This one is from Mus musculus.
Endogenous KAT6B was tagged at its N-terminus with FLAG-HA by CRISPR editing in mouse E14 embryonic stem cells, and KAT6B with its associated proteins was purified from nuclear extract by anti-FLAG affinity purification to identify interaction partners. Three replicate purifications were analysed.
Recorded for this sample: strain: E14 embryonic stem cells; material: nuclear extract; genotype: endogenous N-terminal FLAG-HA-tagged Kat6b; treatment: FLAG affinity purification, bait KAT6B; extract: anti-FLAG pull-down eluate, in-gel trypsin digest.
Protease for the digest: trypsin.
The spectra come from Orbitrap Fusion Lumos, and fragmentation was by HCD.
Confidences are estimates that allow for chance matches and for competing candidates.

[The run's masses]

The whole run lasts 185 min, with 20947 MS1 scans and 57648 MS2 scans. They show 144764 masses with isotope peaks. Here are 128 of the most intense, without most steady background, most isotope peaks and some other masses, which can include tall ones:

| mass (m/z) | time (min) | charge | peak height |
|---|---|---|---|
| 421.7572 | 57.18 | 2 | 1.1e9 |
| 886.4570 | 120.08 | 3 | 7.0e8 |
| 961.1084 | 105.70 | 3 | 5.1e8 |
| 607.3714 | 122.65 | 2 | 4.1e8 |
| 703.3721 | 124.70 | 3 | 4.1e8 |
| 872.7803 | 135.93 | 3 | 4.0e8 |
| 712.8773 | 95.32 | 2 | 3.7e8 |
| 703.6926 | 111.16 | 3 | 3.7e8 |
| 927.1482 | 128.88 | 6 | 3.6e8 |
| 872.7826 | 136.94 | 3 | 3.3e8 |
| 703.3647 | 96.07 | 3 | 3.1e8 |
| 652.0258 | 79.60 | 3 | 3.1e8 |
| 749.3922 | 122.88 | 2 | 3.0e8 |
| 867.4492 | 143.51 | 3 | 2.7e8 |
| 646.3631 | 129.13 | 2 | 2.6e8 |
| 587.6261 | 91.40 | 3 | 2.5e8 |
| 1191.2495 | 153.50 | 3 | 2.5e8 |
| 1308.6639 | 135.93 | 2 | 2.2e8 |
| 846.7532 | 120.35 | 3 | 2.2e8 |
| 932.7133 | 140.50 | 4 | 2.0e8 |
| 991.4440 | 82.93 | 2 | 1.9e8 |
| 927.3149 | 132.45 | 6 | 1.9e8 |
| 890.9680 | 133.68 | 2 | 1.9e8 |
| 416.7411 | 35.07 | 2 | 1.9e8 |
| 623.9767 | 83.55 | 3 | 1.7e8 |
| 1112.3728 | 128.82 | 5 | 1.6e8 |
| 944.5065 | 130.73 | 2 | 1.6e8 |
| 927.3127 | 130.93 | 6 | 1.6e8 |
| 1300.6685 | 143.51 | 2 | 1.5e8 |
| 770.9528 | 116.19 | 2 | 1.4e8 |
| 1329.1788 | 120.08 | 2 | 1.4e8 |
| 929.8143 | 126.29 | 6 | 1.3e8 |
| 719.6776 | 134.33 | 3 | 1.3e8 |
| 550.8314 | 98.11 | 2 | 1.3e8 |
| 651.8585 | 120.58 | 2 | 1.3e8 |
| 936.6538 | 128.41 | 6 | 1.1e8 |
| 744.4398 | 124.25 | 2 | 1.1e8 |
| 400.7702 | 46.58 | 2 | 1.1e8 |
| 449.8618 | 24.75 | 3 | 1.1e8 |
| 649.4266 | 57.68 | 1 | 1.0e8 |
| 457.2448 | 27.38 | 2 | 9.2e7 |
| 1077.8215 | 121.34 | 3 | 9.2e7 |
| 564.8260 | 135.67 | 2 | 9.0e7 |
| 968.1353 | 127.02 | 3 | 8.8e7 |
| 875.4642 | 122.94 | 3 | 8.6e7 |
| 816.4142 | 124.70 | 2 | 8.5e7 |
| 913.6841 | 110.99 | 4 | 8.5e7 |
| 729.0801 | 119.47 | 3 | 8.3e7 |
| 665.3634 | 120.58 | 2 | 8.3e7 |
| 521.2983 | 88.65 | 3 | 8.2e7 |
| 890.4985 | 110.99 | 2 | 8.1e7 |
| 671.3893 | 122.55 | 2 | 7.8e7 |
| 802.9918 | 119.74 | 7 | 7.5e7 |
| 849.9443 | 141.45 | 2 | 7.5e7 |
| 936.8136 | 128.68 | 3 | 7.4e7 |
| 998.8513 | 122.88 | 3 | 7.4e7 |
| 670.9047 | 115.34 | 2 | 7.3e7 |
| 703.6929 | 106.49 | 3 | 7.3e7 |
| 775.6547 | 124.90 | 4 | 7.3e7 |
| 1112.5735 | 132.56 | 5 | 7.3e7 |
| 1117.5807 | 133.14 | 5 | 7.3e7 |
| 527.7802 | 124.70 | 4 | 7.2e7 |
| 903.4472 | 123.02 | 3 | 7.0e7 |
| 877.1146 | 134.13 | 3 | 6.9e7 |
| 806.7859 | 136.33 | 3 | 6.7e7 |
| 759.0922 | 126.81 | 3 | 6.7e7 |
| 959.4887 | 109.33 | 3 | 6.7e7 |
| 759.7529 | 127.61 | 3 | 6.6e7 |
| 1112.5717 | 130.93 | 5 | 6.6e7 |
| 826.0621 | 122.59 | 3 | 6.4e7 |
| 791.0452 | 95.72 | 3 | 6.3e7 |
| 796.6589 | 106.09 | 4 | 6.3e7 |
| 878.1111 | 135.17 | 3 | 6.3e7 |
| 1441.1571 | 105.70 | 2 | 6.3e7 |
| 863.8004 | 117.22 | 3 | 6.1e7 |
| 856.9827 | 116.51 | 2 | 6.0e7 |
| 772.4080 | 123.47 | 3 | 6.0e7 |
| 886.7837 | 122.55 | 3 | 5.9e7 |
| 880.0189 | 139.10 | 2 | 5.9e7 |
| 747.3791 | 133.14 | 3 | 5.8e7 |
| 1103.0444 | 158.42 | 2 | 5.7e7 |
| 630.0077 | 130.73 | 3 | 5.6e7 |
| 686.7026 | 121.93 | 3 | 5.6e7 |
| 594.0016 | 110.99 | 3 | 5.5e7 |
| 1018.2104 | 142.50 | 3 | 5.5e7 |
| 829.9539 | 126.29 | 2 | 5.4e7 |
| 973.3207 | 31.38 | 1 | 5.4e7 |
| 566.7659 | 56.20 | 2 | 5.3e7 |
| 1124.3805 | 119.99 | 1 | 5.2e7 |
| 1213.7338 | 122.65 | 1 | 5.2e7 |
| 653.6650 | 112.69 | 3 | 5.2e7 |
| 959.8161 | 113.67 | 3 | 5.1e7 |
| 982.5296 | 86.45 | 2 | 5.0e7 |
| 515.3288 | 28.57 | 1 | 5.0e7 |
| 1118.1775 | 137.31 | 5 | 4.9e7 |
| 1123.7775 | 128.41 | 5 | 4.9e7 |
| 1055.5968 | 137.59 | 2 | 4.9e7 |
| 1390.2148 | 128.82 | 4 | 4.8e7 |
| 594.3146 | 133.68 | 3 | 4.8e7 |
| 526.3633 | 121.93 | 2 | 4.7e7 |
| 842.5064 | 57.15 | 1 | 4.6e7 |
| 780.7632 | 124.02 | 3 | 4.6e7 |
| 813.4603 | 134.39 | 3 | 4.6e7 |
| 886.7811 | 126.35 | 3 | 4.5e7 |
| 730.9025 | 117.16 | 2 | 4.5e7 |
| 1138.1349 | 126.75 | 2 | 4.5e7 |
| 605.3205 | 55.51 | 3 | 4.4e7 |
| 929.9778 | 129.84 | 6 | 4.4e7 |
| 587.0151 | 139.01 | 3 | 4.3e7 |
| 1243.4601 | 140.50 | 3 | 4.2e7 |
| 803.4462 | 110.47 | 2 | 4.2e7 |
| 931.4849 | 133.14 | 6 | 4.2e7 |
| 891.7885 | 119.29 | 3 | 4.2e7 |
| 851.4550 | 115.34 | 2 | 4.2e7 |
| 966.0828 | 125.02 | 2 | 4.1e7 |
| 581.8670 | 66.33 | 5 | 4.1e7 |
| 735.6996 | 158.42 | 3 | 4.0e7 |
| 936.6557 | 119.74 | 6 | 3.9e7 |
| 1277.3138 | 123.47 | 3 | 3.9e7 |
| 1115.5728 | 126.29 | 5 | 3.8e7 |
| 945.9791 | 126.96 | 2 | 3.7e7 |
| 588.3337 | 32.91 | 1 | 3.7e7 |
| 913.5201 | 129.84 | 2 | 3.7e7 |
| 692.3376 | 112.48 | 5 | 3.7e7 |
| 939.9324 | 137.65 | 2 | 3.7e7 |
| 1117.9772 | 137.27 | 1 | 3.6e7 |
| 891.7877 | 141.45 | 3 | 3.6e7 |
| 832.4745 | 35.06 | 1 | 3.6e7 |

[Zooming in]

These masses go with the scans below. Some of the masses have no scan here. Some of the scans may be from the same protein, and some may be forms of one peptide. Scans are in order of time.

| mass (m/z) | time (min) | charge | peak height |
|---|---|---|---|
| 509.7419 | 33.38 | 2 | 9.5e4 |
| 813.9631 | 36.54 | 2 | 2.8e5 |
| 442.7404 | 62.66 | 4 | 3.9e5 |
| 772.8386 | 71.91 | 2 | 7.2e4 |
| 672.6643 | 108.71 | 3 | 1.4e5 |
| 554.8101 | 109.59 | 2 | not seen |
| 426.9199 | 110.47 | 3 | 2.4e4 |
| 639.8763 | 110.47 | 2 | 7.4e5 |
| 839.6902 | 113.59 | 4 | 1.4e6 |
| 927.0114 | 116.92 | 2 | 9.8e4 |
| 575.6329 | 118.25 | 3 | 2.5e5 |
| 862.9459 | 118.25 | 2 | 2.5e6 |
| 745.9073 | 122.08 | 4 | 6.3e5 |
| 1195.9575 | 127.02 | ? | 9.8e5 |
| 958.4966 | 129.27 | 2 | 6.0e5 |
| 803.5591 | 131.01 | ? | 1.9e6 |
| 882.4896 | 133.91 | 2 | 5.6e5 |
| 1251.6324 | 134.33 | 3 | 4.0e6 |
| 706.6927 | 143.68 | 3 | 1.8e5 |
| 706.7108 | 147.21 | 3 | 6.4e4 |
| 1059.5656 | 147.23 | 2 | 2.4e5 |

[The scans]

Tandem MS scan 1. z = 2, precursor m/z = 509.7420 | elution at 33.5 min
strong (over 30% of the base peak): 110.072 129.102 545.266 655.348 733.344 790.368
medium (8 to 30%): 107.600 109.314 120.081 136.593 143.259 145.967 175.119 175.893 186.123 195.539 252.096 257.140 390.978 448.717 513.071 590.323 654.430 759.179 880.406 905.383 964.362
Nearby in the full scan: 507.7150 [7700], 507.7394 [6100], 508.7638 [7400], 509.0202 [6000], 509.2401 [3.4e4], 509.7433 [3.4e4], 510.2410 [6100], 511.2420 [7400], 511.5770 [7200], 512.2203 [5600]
Assignment: IDGSTPSADR
Assignment confidence: 99%
Peak assignments: {"y1": 175.119, "y5": 545.266, "y7": 733.344, "y8": 790.368}

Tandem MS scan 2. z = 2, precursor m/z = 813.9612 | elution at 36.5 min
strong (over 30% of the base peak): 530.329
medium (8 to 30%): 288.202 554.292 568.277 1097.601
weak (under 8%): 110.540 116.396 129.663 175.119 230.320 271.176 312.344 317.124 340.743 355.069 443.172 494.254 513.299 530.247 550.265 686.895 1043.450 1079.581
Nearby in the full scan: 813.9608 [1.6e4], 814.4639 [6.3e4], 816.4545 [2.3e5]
Assignment: no confident match

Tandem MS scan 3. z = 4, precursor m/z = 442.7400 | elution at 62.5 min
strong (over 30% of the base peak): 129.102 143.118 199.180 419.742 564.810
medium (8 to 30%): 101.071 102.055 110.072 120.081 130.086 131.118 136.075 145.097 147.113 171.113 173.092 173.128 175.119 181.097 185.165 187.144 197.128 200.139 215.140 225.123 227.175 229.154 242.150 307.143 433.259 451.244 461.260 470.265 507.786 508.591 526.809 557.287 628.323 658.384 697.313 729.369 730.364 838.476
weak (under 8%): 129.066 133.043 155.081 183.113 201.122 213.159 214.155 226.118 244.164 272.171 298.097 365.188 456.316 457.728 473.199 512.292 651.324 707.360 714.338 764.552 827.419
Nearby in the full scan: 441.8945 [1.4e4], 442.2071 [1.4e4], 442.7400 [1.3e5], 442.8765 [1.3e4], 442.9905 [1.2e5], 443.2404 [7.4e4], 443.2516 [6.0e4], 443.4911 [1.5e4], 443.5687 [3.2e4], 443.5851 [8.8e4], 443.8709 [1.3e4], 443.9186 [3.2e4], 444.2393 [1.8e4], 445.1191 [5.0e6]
Assignment: ILQINKDDVTALHC(cam)K
Assignment confidence: 99%
Peak assignments: {"imm Q": 101.071, "imm H": 110.072, "y1-H2O": 129.102, "y1-NH3": 130.086, "imm C(cam)": 133.043, "y1": 147.113, "a2": 199.180, "b2": 227.175, "y2": 307.143, "y6^2": 365.188, "internal-NKDD": 473.199, "y4": 557.287, "y5": 628.323, "y12^2": 707.360, "y6": 729.369}

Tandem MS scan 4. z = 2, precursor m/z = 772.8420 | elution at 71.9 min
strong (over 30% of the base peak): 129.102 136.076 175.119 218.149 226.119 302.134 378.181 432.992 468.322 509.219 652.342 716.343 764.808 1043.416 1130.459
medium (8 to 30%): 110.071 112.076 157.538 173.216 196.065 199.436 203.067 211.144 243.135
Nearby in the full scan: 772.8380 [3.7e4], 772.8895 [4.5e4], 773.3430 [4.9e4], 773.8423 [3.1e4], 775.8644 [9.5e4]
Assignment: SDVLSGENAYMC(cam)AK
Assignment confidence: 99%
Peak assignments: {"y1-H2O": 129.102, "imm Y": 136.076, "b2": 203.067, "y2": 218.149, "b3": 302.134, "y3": 378.181, "y4": 509.219, "y9": 1043.416, "y10": 1130.459}

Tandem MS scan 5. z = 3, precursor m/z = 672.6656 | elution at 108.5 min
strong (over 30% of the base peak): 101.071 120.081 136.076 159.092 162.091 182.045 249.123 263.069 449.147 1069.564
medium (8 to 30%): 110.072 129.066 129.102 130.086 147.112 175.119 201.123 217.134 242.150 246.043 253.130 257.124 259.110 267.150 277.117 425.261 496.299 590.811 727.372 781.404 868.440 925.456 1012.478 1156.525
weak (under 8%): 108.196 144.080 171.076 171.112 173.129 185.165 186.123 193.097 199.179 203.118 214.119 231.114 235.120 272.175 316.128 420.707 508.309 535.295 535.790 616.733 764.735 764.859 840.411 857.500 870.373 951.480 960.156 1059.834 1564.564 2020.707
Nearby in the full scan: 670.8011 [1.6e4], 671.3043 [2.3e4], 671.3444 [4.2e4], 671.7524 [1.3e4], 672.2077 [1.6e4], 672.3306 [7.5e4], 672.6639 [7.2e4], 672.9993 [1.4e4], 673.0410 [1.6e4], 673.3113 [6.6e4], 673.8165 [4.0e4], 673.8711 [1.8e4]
Assignment: DM(ox)WLGAQQPDTFLAHIR with an M+1 precursor
Assignment confidence: 99%
Peak assignments: {"imm Q": 101.071, "imm H": 110.072, "imm F": 120.081, "imm W": 159.092, "y1": 175.119, "internal-LGA": 242.150, "internal-GAQ": 257.124, "b2": 263.069, "y3": 425.261, "b3": 449.147, "y4": 496.299, "y9^2": 535.295, "y10-NH3^2": 590.811, "y13^2": 727.372, "y7": 857.500, "y15-NH3^2": 868.440, "y9": 1069.564}

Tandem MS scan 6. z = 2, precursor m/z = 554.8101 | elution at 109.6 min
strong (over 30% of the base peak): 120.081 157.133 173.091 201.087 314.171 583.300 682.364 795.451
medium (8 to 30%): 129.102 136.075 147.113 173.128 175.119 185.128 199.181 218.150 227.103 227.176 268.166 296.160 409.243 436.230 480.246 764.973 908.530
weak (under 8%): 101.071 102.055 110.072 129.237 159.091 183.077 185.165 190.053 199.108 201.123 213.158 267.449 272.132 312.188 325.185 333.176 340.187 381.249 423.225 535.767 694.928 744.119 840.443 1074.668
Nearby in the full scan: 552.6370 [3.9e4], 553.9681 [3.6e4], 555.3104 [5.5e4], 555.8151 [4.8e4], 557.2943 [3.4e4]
Assignment: EALLVFFNR
Assignment confidence: 99%
Peak assignments: {"a1": 102.055, "imm F": 120.081, "internal-AL-CO": 157.133, "a2": 173.091, "y1": 175.119, "b2-H2O": 183.077, "internal-AL": 185.128, "internal-LV-CO": 185.165, "internal-LL-CO": 199.181, "b2": 201.087, "internal-LV": 213.158, "internal-LL": 227.176, "y2-NH3": 272.132, "b3-H2O": 296.160, "b3": 314.171, "y5-NH3^2": 333.176, "b4-H2O": 409.243, "y3": 436.230, "y4": 583.300, "y5": 682.364, "y6": 795.451, "y7": 908.530}

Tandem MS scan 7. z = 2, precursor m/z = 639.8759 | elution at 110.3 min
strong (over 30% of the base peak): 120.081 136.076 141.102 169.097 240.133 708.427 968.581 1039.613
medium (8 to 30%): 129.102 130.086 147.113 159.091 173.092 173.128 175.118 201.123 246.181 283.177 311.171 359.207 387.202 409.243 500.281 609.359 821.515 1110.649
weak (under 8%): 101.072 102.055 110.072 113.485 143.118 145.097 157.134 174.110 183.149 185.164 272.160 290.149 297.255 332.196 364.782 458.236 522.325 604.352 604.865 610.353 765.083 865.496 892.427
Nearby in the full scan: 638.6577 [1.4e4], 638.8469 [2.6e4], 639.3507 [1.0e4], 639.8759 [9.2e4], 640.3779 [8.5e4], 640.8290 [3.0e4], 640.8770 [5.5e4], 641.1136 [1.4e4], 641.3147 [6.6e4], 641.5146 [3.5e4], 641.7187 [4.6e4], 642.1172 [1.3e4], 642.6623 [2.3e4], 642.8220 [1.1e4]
Assignment: APAAFLVSLYVK
Assignment confidence: 99%
Peak assignments: {"imm F": 120.081, "y1-H2O": 129.102, "y1-NH3": 130.086, "imm Y": 136.076, "a2": 141.102, "y1": 147.113, "b2": 169.097, "internal-SL-CO": 173.128, "internal-SL": 201.123, "b3": 240.133, "y2": 246.181, "a4": 283.177, "internal-AAF": 290.149, "b4": 311.171, "internal-AFL": 332.196, "internal-PAAF": 387.202, "y3": 409.243, "b5": 458.236, "internal-PAAFL": 500.281, "y4": 522.325, "y11^2": 604.352, "y5": 609.359, "y6": 708.427, "y7": 821.515, "y8": 968.581, "y9": 1039.613, "y10": 1110.649}

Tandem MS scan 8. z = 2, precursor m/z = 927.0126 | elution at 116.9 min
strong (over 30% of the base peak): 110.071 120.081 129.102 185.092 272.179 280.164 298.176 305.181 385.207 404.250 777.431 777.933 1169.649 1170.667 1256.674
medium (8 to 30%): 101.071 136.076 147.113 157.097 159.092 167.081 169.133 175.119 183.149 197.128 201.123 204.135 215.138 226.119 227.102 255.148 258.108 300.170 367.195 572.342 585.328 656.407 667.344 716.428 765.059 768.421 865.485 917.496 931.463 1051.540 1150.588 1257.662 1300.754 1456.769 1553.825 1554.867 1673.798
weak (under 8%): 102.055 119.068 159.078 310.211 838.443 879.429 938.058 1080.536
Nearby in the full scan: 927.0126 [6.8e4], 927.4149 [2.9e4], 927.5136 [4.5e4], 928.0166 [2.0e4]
Assignment: WLPSLSPENINVVVTGK
Assignment confidence: 99%
Peak assignments: {"imm E": 102.055, "y1-H2O": 129.102, "y1": 147.113, "imm W": 159.092, "y2": 204.135, "a2": 272.179, "internal-LPS-H2O": 280.164, "internal-LPS": 298.176, "b2": 300.170, "y3": 305.181, "internal-PSLS": 385.207, "y4": 404.250, "y11^2": 585.328, "internal-PENINV": 667.344, "y7": 716.428, "y15-H2O^2": 768.421, "y15^2": 777.431, "y15^2 iso1": 777.933, "y11": 1169.649, "y12": 1256.674}

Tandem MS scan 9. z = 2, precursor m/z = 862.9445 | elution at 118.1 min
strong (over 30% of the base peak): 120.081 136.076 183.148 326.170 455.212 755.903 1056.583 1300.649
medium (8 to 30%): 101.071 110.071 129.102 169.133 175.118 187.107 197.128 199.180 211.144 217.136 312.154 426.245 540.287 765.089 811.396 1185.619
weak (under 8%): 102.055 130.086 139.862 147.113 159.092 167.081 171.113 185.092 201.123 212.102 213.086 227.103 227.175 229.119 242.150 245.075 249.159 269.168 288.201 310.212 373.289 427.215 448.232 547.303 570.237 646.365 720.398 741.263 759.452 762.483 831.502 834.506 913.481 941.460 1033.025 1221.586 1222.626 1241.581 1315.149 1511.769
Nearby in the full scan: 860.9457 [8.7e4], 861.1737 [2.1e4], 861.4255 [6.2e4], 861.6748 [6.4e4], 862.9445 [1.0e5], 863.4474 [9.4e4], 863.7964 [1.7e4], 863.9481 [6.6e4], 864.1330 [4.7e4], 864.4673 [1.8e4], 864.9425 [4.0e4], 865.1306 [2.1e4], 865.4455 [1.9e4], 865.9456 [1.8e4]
Assignment: DVPLDEPEAIVVLC(cam)R
Assignment confidence: 99%
Peak assignments: {"imm E": 102.055, "y1": 175.118, "a2": 187.107, "internal-VPL": 310.212, "b3": 312.154, "internal-PLD": 326.170, "y3": 448.232, "internal-PLDE": 455.212, "y4": 547.303, "y5": 646.365, "y13^2": 755.903, "y6": 759.452, "y9": 1056.583, "y10": 1185.619, "y11": 1300.649}

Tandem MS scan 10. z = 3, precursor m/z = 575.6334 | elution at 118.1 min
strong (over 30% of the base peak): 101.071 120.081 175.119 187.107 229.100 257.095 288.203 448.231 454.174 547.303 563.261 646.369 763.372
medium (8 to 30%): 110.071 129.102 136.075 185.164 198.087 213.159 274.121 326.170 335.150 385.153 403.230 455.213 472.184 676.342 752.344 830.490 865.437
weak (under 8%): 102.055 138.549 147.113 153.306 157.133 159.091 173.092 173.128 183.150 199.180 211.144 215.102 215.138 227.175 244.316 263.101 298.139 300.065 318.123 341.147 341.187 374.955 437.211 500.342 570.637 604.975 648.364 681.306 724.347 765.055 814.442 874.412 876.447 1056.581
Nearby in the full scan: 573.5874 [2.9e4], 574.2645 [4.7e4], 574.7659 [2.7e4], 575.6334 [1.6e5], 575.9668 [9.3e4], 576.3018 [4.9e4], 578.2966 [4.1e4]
Same neutral mass as scan 9, in a different charge state and at about the same time. The peaks in common include that scan's y1, y3, y4, y5 and y9.
Assignment: DVPLDEPEAIVVLC(cam)R
Assignment confidence: 99%
Peak assignments: {"imm E": 102.055, "y1": 175.119, "a2": 187.107, "b2": 215.102, "internal-PEA": 298.139, "y2-NH3": 318.123, "internal-PLD": 326.170, "y2": 335.150, "y3": 448.231, "internal-PLDE": 455.213, "y4": 547.303, "y5": 646.369, "internal-PLDEPE": 681.306, "y7": 830.490, "y9": 1056.581}

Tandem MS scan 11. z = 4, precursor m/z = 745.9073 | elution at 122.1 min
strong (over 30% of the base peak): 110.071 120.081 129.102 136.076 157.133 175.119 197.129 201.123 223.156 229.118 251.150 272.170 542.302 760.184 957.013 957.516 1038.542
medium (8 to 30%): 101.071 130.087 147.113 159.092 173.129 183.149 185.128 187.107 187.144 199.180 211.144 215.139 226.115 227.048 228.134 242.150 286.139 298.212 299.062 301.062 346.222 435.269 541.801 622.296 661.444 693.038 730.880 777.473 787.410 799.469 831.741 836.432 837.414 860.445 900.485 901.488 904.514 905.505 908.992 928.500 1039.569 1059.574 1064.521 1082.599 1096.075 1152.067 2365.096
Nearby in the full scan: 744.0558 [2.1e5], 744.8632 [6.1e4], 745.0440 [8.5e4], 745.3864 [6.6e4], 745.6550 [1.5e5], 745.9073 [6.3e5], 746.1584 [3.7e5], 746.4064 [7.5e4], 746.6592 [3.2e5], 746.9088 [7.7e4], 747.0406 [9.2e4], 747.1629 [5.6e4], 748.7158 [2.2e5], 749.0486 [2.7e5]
Assignment: no peptide assigned

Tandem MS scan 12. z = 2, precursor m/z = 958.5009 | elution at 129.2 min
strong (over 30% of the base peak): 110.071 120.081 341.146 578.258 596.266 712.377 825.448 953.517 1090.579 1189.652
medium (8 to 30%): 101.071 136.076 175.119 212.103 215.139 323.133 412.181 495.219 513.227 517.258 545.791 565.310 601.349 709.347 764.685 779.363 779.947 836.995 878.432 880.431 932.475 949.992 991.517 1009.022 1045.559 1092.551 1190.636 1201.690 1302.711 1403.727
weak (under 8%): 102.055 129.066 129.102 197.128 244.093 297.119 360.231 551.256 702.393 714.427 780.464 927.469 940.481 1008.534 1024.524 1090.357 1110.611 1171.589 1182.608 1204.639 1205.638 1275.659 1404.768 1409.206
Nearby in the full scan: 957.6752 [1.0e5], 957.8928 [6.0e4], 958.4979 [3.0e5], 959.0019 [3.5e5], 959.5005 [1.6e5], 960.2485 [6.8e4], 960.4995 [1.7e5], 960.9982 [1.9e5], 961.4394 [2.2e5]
Assignment: (pyro)-QTQATTLVHQIFGGYLR
Assignment confidence: 99%
Peak assignments: {"imm Q": 101.071, "imm H": 110.071, "imm F": 120.081, "imm Y": 136.076, "y1": 175.119, "internal-TL-H2O": 197.128, "internal-TL": 215.139, "b3-H2O": 323.133, "b3": 341.146, "b4": 412.181, "b5-H2O": 495.219, "b5": 513.227, "y9^2": 545.791, "y5": 565.310, "b6-H2O": 596.266, "y12^2": 702.393, "b7-H2O": 709.347, "y6": 712.377, "y7": 825.448, "parent-NH3^2": 949.992, "y8": 953.517, "y9": 1090.579, "y10": 1189.652, "b11": 1204.639, "b11 iso1": 1205.638, "y11": 1302.711}

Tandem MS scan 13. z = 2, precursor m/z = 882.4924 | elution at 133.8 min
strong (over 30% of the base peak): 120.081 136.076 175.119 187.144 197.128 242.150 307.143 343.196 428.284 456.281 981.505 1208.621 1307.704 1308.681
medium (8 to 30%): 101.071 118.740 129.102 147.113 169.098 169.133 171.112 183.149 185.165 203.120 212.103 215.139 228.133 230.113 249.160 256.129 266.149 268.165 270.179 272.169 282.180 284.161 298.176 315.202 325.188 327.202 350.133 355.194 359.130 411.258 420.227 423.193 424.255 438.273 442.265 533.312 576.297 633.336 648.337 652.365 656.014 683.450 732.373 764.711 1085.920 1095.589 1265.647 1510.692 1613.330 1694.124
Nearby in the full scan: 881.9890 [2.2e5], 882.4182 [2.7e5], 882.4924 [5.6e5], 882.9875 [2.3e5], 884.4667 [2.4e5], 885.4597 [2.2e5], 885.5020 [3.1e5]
Assignment: LTAGLVNIVSFDLLC(cam)K with an M+1 precursor
Assignment confidence: 99%
Peak assignments: {"imm F": 120.081, "y1-H2O": 129.102, "y1": 147.113, "internal-GL": 171.112, "a2": 187.144, "b2-H2O": 197.128, "internal-TAG-H2O": 212.103, "b2": 215.139, "internal-NI": 228.133, "internal-TAG": 230.113, "internal-AGL": 242.150, "b3-H2O": 268.165, "internal-GLV": 270.179, "y2": 307.143, "a4": 315.202, "b4-H2O": 325.188, "internal-LVN": 327.202, "b4": 343.196, "internal-SFD": 350.133, "y3": 420.227, "a5": 428.284, "b5-H2O": 438.273, "b5": 456.281, "y4": 533.312, "y5": 648.337, "b7-NH3": 652.365, "y8": 981.505, "y10": 1208.621, "y11": 1307.704}

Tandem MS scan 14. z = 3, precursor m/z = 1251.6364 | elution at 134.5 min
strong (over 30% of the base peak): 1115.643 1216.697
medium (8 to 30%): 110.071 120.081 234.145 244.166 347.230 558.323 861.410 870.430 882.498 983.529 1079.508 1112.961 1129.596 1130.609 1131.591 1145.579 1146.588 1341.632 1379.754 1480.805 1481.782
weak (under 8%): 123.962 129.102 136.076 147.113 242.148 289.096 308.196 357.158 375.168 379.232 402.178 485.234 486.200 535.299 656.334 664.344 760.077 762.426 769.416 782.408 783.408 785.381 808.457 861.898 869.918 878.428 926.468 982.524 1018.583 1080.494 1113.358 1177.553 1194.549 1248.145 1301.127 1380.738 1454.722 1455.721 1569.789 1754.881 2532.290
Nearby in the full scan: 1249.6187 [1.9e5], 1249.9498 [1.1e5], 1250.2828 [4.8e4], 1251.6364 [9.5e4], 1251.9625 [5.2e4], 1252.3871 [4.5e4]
Assignment: VGAGLHNLGNTC(cam)FLNSTIQC(cam)LTYTPPLANYLLSK with an M+2 precursor
Assignment confidence: 85%
Other possibilities: something else [15%]
Peak assignments: {"imm H": 110.071, "imm F": 120.081, "a2": 129.102, "imm Y": 136.076, "y1": 147.113, "y2": 234.145, "internal-IQ": 242.148, "internal-QC(cam)": 289.096, "internal-PPL": 308.196, "y3": 347.230, "internal-C(cam)LT-H2O": 357.158, "internal-C(cam)LT": 375.168, "internal-PPLA": 379.232, "internal-IQC(cam)": 402.178, "b6": 535.299, "y10^2": 558.323, "b8": 762.426, "y7": 808.457, "b17-H2O^2": 869.918, "b18-H2O^2": 926.468, "y9": 1018.583, "b20^2": 1079.508, "y10": 1115.643, "b12-NH3": 1177.553, "y11": 1216.697, "b13": 1341.632, "y12": 1379.754, "b14": 1454.722, "b14 iso1": 1455.721, "y13": 1480.805}

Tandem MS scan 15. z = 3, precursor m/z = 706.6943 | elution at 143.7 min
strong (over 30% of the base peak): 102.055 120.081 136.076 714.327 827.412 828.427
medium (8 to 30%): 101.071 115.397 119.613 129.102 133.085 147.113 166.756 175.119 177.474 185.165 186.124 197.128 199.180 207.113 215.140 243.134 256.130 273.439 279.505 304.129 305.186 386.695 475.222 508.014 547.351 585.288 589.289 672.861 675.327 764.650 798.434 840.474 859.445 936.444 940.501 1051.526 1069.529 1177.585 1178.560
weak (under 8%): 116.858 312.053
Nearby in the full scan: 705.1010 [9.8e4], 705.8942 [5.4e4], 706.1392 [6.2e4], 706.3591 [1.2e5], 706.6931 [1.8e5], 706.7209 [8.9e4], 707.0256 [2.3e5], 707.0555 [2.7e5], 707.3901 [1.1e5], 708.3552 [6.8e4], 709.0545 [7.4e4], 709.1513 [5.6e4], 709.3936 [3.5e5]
Assignment: ISWYKEEQLLSTGFKC(cam)K with an M+1 precursor
Assignment confidence: 70%
Other possibilities: something else [30%]
Peak assignments: {"imm Q": 101.071, "imm E": 102.055, "imm F": 120.081, "y1-H2O": 129.102, "imm Y": 136.076, "y1": 147.113, "b9^2": 589.289, "y7": 827.412, "b7": 936.444, "y8": 940.501, "b9": 1177.585}

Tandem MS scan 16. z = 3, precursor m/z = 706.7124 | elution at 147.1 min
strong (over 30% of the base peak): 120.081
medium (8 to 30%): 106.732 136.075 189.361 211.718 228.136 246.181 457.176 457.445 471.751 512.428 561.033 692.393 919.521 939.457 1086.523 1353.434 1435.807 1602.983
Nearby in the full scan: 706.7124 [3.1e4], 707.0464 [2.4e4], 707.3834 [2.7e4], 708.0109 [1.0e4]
Assignment: GPPTNVEPFFINLALFDVK
Assignment confidence: 90%
Peak assignments: {"imm F": 120.081, "internal-IN": 228.136, "y2": 246.181, "y6": 692.393, "y8": 919.521, "b9": 939.457, "b10": 1086.523}

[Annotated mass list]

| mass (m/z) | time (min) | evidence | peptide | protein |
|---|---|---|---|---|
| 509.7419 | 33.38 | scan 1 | IDGSTPSADR | Smarcal1 |
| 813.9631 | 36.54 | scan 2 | unknown | - |
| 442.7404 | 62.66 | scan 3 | ILQINKDDVTALHC(cam)K | Srp72 |
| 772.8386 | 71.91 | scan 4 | SDVLSGENAYMC(cam)AK | Usp36 |
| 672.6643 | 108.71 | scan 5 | DM(ox)WLGAQQPDTFLAHIR with an M+1 precursor | Urb1 |
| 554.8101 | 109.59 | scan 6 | EALLVFFNR | Smarcal1 |
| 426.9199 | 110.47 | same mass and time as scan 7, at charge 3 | APAAFLVSLYVK | Urb1 |
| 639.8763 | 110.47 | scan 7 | APAAFLVSLYVK | Urb1 |
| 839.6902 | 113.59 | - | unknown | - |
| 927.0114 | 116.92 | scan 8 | WLPSLSPENINVVVTGK | Smarcal1 |
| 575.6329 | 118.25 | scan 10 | DVPLDEPEAIVVLC(cam)R | Urb1 |
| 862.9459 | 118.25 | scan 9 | DVPLDEPEAIVVLC(cam)R | Urb1 |
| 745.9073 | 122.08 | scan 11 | unknown | - |
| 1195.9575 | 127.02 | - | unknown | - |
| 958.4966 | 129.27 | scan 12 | (pyro)-QTQATTLVHQIFGGYLR | Usp36 |
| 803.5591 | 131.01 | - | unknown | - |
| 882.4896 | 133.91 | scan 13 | LTAGLVNIVSFDLLC(cam)K with an M+1 precursor | Smarcal1 |
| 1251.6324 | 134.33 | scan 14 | VGAGLHNLGNTC(cam)FLNSTIQC(cam)LTYTPPLANYLLSK with an M+2 precursor | Usp36 |
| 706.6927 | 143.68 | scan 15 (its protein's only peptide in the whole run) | ISWYKEEQLLSTGFKC(cam)K with an M+1 precursor (uncertain) | Ttn, if the peptide is right (rests on one peptide) |
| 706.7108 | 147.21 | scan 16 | GPPTNVEPFFINLALFDVK | Dock11 |
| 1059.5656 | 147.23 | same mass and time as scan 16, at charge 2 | GPPTNVEPFFINLALFDVK | Dock11 |

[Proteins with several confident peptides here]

- Scans 1, 6, 8 and 13: 4 peptides of SWI/SNF-related matrix-associated actin-dependent regulator of chromatin subfamily A-like protein 1 (Smarcal1, Q8BJL0). These scans cover residues 459-475, 478-493, 654-662 and 713-722 of its 910 residues.
- Scans 4, 12 and 14: 3 peptides of Ubiquitin carboxyl-terminal hydrolase 36 (Usp36, B1AQJ2). These scans cover residues 120-153, 234-250 and 291-304 of its 1098 residues.
- Scans 5, 7, 9 and 10: 3 peptides of Nucleolar pre-ribosomal-associated protein 1 (Urb1, Q571H0). These scans cover residues 2211-2239 and 2247-2261 of its 2274 residues.